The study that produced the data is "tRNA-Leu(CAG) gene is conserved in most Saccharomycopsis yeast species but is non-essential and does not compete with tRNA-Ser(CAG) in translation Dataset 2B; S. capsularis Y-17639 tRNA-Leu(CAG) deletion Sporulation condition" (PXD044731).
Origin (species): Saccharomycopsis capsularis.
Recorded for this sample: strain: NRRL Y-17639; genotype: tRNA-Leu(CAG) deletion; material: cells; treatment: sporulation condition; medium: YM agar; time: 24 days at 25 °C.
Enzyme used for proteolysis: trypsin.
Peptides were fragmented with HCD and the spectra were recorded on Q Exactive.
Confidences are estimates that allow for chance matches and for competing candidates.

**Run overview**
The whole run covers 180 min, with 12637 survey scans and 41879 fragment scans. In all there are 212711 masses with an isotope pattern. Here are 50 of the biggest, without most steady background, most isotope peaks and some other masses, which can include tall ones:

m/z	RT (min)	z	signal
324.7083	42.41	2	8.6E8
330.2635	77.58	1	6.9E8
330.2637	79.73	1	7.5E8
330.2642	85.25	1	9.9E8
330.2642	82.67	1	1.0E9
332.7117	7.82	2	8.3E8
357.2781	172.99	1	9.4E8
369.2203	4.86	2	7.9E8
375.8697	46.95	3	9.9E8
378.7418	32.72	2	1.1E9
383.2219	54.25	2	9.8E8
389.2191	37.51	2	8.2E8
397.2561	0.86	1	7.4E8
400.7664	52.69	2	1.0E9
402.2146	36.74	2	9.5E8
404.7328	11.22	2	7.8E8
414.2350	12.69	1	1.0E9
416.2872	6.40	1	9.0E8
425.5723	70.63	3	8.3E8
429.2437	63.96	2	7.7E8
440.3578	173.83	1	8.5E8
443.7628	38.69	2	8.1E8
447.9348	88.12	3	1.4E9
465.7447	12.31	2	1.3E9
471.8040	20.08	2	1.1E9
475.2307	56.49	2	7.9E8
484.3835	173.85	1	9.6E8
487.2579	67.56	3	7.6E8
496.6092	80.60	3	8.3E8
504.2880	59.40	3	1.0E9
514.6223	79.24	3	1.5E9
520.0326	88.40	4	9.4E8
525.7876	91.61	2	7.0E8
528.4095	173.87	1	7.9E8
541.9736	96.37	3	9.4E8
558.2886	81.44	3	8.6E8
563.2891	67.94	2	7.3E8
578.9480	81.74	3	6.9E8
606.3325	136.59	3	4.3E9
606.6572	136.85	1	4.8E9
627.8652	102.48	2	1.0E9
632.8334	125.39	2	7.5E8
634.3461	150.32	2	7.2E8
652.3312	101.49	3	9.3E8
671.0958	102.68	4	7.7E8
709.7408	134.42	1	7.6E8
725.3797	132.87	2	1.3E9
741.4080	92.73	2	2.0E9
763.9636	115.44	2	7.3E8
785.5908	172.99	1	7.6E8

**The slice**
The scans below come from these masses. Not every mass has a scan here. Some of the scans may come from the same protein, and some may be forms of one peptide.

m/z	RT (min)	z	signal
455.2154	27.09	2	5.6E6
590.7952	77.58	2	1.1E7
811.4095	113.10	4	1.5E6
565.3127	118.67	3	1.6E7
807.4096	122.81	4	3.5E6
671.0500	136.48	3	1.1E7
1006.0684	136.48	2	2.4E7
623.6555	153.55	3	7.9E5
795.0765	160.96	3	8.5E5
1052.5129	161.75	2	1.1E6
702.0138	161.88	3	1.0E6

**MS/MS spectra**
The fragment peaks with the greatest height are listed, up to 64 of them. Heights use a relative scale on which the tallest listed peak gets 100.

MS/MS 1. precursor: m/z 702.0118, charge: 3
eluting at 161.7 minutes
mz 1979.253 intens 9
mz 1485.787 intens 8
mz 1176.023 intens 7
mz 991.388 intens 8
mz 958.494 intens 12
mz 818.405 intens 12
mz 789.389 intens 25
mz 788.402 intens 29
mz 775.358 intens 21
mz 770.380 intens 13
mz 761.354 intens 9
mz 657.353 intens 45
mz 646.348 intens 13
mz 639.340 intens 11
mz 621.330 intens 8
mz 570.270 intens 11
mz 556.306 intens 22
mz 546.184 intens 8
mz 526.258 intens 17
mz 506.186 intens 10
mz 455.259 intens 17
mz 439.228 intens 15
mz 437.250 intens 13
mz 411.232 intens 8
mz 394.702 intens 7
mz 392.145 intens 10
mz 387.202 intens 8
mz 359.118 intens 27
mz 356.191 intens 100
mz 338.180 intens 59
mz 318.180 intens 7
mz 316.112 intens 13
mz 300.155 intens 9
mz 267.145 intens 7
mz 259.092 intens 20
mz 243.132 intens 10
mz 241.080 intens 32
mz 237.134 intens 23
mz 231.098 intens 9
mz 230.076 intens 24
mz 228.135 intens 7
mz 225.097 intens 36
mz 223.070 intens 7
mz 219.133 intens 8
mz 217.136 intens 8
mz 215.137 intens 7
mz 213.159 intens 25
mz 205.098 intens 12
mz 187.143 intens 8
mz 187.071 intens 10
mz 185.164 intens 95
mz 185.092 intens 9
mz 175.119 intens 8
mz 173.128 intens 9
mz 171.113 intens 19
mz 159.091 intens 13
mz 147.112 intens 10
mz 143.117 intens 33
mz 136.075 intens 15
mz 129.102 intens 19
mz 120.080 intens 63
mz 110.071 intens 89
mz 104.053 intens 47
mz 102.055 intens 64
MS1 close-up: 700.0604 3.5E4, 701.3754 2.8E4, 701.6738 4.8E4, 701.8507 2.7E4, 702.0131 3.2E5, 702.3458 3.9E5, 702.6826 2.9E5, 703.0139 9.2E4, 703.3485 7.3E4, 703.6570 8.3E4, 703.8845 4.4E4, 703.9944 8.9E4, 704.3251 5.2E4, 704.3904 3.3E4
Peak annotations: {"219.133": "y2 +SI", "356.191": "y3 +H", "455.259": "y4 +V", "228.135": "y4++", "556.306": "y5 +T", "657.353": "y6 +T", "394.702": "y7++ +M", "958.494": "y9 +GL", "213.159": "b2 +VI", "775.358": "b7", "338.180": "y3-H2O", "437.250": "y4-H2O", "639.340": "y6-H2O", "770.380": "y7-H2O", "185.164": "a2", "143.117": "int GI-CO", "171.113": "int GI", "187.071": "int EG", "205.098": "int FG", "215.137": "int IE-CO", "225.097": "int HS", "230.076": "int ND", "231.098": "int EE-CO", "237.134": "int VH", "241.080": "int EE-H2O", "243.132": "int IE", "259.092": "int EE", "300.155": "int GIE", "316.112": "int EEG", "318.180": "int FGI", "359.118": "int NDE", "392.145": "int DEF", "439.228": "int TTVH", "506.186": "int NDEF", "102.055": "imm E", "104.053": "imm M", "110.071": "imm H", "120.080": "imm F"}
Candidate: VINDEFGIEEGLMTTVHSI
Reliability: 99%

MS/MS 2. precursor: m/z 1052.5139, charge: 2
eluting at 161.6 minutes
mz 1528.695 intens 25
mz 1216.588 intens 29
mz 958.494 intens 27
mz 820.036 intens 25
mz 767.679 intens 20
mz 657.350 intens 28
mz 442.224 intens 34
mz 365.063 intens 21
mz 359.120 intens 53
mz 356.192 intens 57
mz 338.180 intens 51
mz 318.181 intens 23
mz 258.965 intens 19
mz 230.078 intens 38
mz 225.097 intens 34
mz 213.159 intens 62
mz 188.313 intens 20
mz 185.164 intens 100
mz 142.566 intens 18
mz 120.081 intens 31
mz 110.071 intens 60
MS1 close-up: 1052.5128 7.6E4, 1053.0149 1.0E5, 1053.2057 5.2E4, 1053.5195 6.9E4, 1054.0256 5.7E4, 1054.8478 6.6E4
Same neutral mass as scan 1, at another charge and at about the same time. The peaks in common include that scan's b2, y3, y6 and y9.
Peak annotations: {"356.192": "y3 +HSI", "657.350": "y6 +TTV", "958.494": "y9 +GLM", "1216.588": "y11 +EE", "213.159": "b2 +VI", "442.224": "b4 +ND", "338.180": "y3-H2O", "185.164": "a2", "225.097": "int HS", "230.078": "int ND", "318.181": "int FGI", "359.120": "int NDE", "110.071": "imm H", "120.081": "imm F"}
Candidate: VINDEFGIEEGLMTTVHSI
Reliability: 90%

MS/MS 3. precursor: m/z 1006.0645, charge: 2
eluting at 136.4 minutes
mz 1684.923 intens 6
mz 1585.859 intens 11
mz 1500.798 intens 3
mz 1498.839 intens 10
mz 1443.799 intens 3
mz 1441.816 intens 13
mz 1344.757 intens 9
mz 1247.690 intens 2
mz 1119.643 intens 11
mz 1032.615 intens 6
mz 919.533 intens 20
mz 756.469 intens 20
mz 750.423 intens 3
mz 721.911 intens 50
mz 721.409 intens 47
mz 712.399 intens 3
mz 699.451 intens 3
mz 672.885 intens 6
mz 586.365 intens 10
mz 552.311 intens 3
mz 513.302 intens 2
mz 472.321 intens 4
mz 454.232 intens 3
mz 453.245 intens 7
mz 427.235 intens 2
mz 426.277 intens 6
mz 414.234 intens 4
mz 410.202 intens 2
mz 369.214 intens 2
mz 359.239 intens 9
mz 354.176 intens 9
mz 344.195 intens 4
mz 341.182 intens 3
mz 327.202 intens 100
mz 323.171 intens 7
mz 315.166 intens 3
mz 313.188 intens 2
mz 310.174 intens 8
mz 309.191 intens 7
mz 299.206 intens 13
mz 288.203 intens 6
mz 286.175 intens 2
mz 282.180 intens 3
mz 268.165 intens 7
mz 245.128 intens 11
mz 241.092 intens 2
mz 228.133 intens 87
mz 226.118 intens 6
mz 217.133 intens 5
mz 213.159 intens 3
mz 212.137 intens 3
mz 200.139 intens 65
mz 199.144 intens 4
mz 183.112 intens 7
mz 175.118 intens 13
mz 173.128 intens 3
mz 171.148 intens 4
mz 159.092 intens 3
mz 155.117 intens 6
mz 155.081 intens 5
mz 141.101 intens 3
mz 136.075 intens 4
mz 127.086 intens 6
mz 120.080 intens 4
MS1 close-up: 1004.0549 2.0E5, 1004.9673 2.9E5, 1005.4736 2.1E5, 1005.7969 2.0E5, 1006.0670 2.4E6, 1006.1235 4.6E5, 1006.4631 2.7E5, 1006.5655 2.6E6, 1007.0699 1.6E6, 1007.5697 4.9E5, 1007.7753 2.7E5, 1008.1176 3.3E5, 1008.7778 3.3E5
Peak annotations: {"175.118": "y1 +R", "288.203": "y2 +L", "359.239": "y3 +A", "472.321": "y4 +L", "586.365": "y5 +N", "699.451": "y6 +L", "756.469": "y7 +G", "919.533": "y8 +Y", "1032.615": "y9 +L", "1119.643": "y10 +S", "1247.690": "y11 +Q", "1344.757": "y12 +P", "672.885": "y12++", "1441.816": "y13 +P", "721.409": "y13++", "1498.839": "y14 +G", "1585.859": "y15 +S", "1684.923": "y16 +V", "228.133": "b2 +NL", "327.202": "b3 +V", "426.277": "b4 +V", "513.302": "b5 +S", "712.399": "y13-H2O++", "309.191": "b3-H2O", "310.174": "b3-NH3", "552.311": "b6-H2O", "200.139": "a2", "299.206": "a3", "127.086": "int GP-CO", "155.081": "int GP", "171.148": "int VV-CO", "199.144": "int VV", "213.159": "int LV", "226.118": "int PQ", "268.165": "int VVS-H2O", "286.175": "int VVS", "323.171": "int PPQ", "341.182": "int VSGP", "410.202": "int PPQS", "136.075": "imm Y", "721.911": "y13++ M+1"}
Candidate: NLVVSGPPQSLYGLNLALR
Reliability: 99%

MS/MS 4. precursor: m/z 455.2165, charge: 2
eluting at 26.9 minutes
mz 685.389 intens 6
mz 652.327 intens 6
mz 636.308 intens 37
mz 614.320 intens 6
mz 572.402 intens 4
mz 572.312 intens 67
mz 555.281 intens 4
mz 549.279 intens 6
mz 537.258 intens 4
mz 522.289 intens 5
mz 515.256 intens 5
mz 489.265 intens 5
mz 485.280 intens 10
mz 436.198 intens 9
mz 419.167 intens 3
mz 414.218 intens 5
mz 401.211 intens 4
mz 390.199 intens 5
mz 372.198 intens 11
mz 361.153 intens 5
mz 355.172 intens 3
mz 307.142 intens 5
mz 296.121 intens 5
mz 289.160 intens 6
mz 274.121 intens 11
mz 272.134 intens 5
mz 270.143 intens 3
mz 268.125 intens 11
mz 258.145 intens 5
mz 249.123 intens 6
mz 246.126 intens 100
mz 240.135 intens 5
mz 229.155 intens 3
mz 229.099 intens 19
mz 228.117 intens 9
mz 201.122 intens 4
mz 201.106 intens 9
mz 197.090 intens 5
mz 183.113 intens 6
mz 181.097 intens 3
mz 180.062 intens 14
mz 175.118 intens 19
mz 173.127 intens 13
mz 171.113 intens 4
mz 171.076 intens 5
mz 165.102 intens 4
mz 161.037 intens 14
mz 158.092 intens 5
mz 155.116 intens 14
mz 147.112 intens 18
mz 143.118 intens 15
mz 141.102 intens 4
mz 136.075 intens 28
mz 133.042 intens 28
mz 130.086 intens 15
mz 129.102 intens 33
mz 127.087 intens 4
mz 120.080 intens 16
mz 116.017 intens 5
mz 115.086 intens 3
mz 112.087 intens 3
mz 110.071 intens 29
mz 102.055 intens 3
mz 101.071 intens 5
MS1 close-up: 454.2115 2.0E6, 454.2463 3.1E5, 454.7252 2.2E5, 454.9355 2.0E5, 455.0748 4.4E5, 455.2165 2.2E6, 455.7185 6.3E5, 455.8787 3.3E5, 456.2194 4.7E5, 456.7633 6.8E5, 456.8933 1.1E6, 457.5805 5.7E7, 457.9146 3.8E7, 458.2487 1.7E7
Peak annotations: {"175.118": "y1 +R", "289.160": "y2 +N", "436.198": "y3 +M(+15.99)", "549.279": "y4 +I", "636.308": "y5 +S", "274.121": "b2 +C(+57.02)I", "361.153": "b3 +S", "158.092": "y1-NH3", "272.134": "y2-NH3", "372.198": "y3-CH4SO", "419.167": "y3-NH3", "485.280": "y4-CH4SO", "572.312": "y5-CH4SO", "133.042": "a1", "246.126": "a2", "112.087": "imm R-NH3"}
Candidate: C(+57.02)ISIM(+15.99)NR
Reliability: 99%

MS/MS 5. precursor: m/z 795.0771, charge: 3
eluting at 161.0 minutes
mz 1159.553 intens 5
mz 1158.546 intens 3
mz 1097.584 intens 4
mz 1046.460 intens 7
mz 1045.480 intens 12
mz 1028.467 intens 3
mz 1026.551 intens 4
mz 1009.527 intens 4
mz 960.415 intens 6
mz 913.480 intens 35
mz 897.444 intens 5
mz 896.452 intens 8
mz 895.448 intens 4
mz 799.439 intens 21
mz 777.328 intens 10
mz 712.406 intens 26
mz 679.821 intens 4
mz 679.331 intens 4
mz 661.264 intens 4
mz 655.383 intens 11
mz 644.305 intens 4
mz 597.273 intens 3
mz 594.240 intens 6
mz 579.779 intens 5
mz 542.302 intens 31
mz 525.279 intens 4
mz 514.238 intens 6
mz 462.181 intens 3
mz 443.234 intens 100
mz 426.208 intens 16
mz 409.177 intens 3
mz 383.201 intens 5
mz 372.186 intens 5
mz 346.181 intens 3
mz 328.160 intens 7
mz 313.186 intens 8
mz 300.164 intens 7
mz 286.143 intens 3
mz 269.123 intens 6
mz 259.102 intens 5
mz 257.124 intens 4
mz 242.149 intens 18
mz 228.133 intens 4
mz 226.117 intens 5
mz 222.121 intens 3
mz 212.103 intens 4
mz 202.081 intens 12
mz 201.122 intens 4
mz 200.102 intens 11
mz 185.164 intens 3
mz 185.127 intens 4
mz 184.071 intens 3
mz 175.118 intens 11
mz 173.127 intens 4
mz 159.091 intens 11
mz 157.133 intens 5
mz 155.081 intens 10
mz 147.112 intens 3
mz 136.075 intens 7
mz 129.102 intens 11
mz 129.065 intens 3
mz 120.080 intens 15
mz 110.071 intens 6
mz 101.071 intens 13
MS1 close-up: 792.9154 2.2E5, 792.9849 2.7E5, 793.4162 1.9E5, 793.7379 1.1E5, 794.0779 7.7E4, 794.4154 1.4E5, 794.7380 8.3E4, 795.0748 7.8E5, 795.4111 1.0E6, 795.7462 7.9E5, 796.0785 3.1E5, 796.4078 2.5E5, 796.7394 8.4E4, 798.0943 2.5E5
Peak annotations: {"175.118": "y1 +R", "346.181": "y3 +GN", "443.234": "y4 +P", "222.121": "y4++", "129.065": "b2 +GA", "200.102": "b3 +A", "257.124": "b4 +G", "328.160": "b5 +A", "514.238": "b6 +W", "426.208": "y4-NH3", "101.071": "a2", "300.164": "a5", "269.123": "int PGN", "313.186": "int LQA", "159.091": "imm W"}
Candidate: GAAGAWMLDGVLQALN(+0.98)SGIIPGNR selected as M+1
Reliability: 40%
Other candidates: GAAGAWMLDGVLQ(+0.98)ALNSGIIPGNR selected as M+1 (20%); GAAGAWMLDGVLQALNSGIIPGNR selected as M+2 (5%); another sequence or form (35%)

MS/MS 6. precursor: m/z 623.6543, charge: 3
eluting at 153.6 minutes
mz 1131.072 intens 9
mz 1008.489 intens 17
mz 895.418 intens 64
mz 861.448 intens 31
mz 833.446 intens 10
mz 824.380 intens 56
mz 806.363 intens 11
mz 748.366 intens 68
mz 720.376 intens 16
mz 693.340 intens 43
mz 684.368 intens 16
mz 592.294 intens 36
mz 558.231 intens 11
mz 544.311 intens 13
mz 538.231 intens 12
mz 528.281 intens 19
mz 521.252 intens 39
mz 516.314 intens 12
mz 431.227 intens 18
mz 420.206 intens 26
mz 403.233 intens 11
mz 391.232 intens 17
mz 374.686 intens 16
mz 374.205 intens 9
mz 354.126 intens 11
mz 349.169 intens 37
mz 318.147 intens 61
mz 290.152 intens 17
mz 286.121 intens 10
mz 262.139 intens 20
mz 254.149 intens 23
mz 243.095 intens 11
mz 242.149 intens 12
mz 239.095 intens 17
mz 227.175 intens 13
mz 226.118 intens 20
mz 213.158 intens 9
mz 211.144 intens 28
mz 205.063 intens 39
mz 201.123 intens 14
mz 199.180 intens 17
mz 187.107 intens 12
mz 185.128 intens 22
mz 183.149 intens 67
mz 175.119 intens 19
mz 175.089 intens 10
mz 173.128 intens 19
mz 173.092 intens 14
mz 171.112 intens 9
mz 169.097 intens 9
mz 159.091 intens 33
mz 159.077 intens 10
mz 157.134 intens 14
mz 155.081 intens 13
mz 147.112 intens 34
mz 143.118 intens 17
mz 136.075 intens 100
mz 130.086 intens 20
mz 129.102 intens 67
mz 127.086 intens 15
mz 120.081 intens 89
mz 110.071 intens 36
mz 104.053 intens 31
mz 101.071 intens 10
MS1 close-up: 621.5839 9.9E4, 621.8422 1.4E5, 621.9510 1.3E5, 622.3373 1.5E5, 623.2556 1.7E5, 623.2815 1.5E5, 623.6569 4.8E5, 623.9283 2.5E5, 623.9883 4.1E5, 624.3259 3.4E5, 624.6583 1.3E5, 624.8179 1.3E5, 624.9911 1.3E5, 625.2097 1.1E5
Peak annotations: {"147.112": "y1 +K", "262.139": "y2 +D", "824.380": "y8", "895.418": "y9 +A", "205.063": "b2 +M(+15.99)G", "318.147": "b3 +L", "528.281": "b5 +PI", "748.366": "b7 +YG", "861.448": "b8 +I", "129.102": "y1-H2O", "130.086": "y1-NH3", "806.363": "y8-H2O", "254.149": "b3-CH4SO", "684.368": "b7-CH4SO", "290.152": "a3", "720.376": "a7", "374.205": "int PIY", "431.227": "int PIYG", "544.311": "int PIYGI", "104.053": "imm M", "136.075": "imm Y"}
Candidate: M(+15.99)GLPIYGIIAM(+15.99)TATAADK
Reliability: 99%

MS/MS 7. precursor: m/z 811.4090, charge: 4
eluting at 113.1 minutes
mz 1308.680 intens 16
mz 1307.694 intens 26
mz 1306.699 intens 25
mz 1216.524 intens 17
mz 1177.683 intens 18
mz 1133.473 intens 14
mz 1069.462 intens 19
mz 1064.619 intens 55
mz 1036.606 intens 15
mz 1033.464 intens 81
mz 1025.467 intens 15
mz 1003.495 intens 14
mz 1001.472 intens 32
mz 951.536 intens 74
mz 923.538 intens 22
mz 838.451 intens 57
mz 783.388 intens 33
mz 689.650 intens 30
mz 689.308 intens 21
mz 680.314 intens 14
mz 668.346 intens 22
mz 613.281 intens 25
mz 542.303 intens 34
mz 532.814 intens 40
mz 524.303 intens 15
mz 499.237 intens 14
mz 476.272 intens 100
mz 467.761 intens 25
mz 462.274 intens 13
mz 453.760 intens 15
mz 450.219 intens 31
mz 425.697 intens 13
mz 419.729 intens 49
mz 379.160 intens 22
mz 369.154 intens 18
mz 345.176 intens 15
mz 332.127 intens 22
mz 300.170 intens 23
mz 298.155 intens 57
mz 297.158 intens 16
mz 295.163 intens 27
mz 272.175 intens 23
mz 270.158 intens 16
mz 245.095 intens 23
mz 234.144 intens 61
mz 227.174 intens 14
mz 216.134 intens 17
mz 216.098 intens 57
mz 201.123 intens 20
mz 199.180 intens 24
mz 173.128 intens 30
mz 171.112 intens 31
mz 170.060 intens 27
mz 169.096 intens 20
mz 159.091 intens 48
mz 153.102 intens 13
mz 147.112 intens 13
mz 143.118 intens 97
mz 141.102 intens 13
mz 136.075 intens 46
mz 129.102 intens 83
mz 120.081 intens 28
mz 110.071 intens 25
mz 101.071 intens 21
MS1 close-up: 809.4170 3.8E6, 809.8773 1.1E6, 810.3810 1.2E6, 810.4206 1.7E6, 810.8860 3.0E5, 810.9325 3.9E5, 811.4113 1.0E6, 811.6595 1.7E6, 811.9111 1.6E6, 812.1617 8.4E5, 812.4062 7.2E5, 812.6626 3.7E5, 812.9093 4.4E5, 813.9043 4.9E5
Peak annotations: {"147.112": "y1 +K", "234.144": "y2 +S", "450.219": "y4 +SE", "613.281": "y5 +Y", "783.388": "y7 +GL", "1033.464": "y19++", "689.308": "y19+++", "171.112": "b2 +GI", "542.303": "b5 +NTR", "838.451": "b8 +PAQ", "419.729": "b8++", "951.536": "b9 +L", "476.272": "b9++", "1064.619": "b10 +L", "532.814": "b10++", "129.102": "y1-H2O", "216.134": "y2-H2O", "345.176": "y3-H2O", "1001.472": "y19-CH4SO++", "153.102": "b2-H2O", "467.761": "b9-NH3++", "143.118": "a2", "923.538": "a9", "141.102": "int PA-CO", "169.096": "int PA", "199.180": "int LL-CO", "216.098": "int NT", "227.174": "int LL", "245.095": "int PM(+15.99)", "332.127": "int PM(+15.99)S", "101.071": "imm Q", "110.071": "imm H", "120.081": "imm F", "136.075": "imm Y"}
Candidate: GINTRPAQLLLPM(+15.99)SPNHGLFGNDGLYSESK
Reliability: 90%

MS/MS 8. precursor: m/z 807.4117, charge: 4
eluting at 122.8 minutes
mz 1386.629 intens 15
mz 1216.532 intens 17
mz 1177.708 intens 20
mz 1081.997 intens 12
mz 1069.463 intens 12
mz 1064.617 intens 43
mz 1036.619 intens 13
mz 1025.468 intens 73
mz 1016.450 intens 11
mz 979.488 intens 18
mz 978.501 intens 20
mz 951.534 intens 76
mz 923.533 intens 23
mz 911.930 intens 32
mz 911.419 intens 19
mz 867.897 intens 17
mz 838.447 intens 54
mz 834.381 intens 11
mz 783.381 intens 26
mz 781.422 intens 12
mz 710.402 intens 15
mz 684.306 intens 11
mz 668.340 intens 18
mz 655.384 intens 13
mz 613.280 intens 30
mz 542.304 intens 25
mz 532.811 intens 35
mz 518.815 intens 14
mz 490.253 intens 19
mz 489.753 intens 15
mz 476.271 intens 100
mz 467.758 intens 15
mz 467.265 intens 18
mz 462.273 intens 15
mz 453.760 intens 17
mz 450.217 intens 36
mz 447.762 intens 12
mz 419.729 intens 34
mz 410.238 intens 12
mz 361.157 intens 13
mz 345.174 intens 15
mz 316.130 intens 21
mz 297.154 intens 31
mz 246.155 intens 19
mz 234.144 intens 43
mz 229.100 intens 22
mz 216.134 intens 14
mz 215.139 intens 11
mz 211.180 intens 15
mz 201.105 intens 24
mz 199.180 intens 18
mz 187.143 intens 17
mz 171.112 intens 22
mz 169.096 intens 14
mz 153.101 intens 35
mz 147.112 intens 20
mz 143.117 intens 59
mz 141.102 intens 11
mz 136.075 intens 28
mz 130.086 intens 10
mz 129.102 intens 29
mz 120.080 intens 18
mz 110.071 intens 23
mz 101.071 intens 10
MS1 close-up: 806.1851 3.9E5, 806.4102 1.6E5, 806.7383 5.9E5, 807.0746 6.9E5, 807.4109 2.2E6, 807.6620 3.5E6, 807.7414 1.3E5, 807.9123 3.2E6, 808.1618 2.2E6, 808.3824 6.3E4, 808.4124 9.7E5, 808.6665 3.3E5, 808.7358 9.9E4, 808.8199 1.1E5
Against scan 7, this peptide measures about 15.99 Da lighter. Recurring here: that scan's b9++, b10, b10++, y1, y2, y4, y5 and y7. Shifted by that mass, divided by the ion's charge: that scan's y19++ to 1025.468.
Peak annotations: {"147.112": "y1 +K", "234.144": "y2 +S", "450.217": "y4 +SE", "613.280": "y5 +Y", "783.381": "y7 +GL", "1069.463": "y10 +GND", "1216.532": "y11 +F", "1386.629": "y13 +GL", "867.897": "y16++ +PNH", "911.419": "y17++ +S", "1025.468": "y19++ +PM", "1081.997": "y20++ +L", "171.112": "b2 +GI", "542.304": "b5 +NTR", "838.447": "b8 +PAQ", "419.729": "b8++", "951.534": "b9 +L", "476.271": "b9++", "1064.617": "b10 +L", "532.811": "b10++", "1177.708": "b11 +L", "129.102": "y1-H2O", "130.086": "y1-NH3", "216.134": "y2-H2O", "345.174": "y3-H2O", "1016.450": "y19-H2O++", "153.101": "b2-H2O", "467.265": "b9-H2O++", "467.758": "b9-NH3++", "143.117": "a2", "923.533": "a9", "1036.619": "a10", "141.102": "int PA-CO", "169.096": "int PA", "201.105": "int PM-CO", "229.100": "int PM", "297.154": "int PAQ", "316.130": "int PMS", "410.238": "int PAQL", "101.071": "imm Q", "110.071": "imm H", "120.080": "imm F", "136.075": "imm Y"}
Candidate: GINTRPAQLLLPMSPNHGLFGNDGLYSESK
Reliability: 99%

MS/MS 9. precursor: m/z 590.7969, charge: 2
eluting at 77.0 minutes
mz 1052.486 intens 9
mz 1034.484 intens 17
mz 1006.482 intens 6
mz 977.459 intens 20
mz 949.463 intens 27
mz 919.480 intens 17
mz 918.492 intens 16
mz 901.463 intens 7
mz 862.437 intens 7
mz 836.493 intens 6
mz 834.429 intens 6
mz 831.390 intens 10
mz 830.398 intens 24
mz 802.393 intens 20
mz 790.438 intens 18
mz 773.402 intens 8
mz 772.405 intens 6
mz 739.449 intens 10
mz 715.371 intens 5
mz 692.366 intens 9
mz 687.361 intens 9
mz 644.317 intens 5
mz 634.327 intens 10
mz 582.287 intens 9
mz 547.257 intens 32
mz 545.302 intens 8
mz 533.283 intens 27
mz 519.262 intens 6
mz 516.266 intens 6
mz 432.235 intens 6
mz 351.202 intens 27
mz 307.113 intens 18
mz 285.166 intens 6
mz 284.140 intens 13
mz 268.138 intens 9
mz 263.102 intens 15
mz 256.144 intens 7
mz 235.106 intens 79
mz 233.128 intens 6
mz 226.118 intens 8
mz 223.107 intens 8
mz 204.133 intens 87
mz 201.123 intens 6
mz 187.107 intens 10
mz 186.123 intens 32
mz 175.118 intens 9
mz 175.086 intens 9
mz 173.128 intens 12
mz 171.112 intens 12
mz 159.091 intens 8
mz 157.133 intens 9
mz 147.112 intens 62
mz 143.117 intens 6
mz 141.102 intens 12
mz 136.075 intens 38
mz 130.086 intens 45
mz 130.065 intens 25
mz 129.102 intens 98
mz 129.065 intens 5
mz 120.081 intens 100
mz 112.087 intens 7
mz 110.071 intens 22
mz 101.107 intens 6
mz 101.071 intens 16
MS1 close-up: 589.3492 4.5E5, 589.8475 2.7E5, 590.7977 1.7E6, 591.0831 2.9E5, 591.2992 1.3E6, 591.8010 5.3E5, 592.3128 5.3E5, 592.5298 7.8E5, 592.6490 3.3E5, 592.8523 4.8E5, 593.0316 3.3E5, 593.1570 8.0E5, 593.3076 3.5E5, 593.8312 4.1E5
Peak annotations: {"147.112": "y1 +K", "204.133": "y2 +G", "351.202": "y3 +F", "634.327": "y5 +PW", "790.438": "y6 +R", "918.492": "y7 +Q", "533.283": "y8++ +F", "263.102": "b2 +DF", "547.257": "b4 +QR", "644.317": "b5 +P", "830.398": "b6 +W", "977.459": "b7 +F", "1034.484": "b8 +G", "129.102": "y1-H2O", "130.086": "y1-NH3", "186.123": "y2-H2O", "187.107": "y2-NH3", "773.402": "y6-NH3", "901.463": "y7-NH3", "235.106": "a2", "519.262": "a4", "802.393": "a6", "949.463": "a7", "1006.482": "a8", "582.287": "prec-NH3++", "256.144": "int PW-CO", "284.140": "int PW", "285.166": "int QR", "432.235": "int FQR", "101.071": "imm Q", "101.107": "imm K", "112.087": "imm R-NH3", "120.081": "imm F", "159.091": "imm W"}
Candidate: DFQRPWFGK
Reliability: 99%

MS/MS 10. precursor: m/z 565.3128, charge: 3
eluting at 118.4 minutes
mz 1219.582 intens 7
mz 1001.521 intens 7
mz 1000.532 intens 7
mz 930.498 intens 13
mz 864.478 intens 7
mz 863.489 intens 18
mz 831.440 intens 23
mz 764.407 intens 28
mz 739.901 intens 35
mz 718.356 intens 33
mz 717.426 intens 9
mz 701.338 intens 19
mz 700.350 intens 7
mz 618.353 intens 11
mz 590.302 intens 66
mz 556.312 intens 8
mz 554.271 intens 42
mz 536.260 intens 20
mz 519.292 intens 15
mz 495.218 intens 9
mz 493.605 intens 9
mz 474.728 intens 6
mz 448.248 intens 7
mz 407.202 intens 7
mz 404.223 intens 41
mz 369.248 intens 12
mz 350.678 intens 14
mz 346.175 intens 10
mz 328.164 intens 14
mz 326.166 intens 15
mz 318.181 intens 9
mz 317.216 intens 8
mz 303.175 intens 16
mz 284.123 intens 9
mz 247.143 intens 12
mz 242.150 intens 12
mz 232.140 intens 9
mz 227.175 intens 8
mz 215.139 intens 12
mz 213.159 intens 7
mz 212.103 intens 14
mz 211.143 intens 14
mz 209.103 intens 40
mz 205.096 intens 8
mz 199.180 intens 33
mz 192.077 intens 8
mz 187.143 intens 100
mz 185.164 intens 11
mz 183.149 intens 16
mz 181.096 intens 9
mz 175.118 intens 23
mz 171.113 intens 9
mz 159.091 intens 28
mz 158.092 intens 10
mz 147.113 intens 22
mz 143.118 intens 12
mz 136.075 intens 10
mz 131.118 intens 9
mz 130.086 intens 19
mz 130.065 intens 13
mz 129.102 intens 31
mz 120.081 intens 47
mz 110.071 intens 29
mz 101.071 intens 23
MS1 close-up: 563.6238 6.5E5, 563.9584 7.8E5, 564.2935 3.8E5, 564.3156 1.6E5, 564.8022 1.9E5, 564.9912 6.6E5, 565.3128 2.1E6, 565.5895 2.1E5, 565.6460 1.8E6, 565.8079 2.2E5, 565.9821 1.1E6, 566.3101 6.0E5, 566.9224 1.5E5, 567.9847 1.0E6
Peak annotations: nothing assigned
Candidate: unknown

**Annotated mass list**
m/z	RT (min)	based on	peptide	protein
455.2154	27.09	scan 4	C(+57.02)ISIM(+15.99)NR	Fatty acid synthase subunit alpha (A0AAV5QKT0)
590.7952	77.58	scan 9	DFQRPWFGK	Fatty acid synthase subunit beta (A0AAV5QXV4)
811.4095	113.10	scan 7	GINTRPAQLLLPM(+15.99)SPNHGLFGNDGLYSESK	Fatty acid synthase subunit alpha (A0AAV5QKT0)
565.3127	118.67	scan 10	no label	-
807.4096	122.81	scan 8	GINTRPAQLLLPMSPNHGLFGNDGLYSESK	Fatty acid synthase subunit alpha (A0AAV5QKT0)
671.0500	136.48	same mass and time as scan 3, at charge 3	NLVVSGPPQSLYGLNLALR	Fatty acid synthase subunit beta (A0AAV5QXV4)
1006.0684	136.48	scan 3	NLVVSGPPQSLYGLNLALR	Fatty acid synthase subunit beta (A0AAV5QXV4)
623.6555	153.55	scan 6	M(+15.99)GLPIYGIIAM(+15.99)TATAADK	Fatty acid synthase subunit alpha (A0AAV5QKT0)
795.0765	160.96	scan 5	GAAGAWMLDGVLQALN(+0.98)SGIIPGNR selected as M+1 (only a guess)	Fatty acid synthase subunit alpha (A0AAV5QKT0), if the peptide is right
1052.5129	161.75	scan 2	VINDEFGIEEGLMTTVHSI	Glyceraldehyde-3-phosphate dehydrogenase (A0AAV5QDP2)
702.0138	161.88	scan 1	VINDEFGIEEGLMTTVHSI	Glyceraldehyde-3-phosphate dehydrogenase (A0AAV5QDP2)

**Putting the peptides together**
- Scans 3 and 9: 2 peptides of Fatty acid synthase subunit beta (DASC09_062620, A0AAV5QXV4, Saccharomycopsis crataegensis). These scans cover residues 376-394 and 900-908 of its 2069 residues.
- Scans 4, 6, 7 and 8: 3 peptides of Fatty acid synthase subunit alpha (DASC09_027220, A0AAV5QKT0, Saccharomycopsis crataegensis). These scans cover residues 615-621, 949-978 and 1522-1539 of its 1995 residues. Scan 5 may belong here too.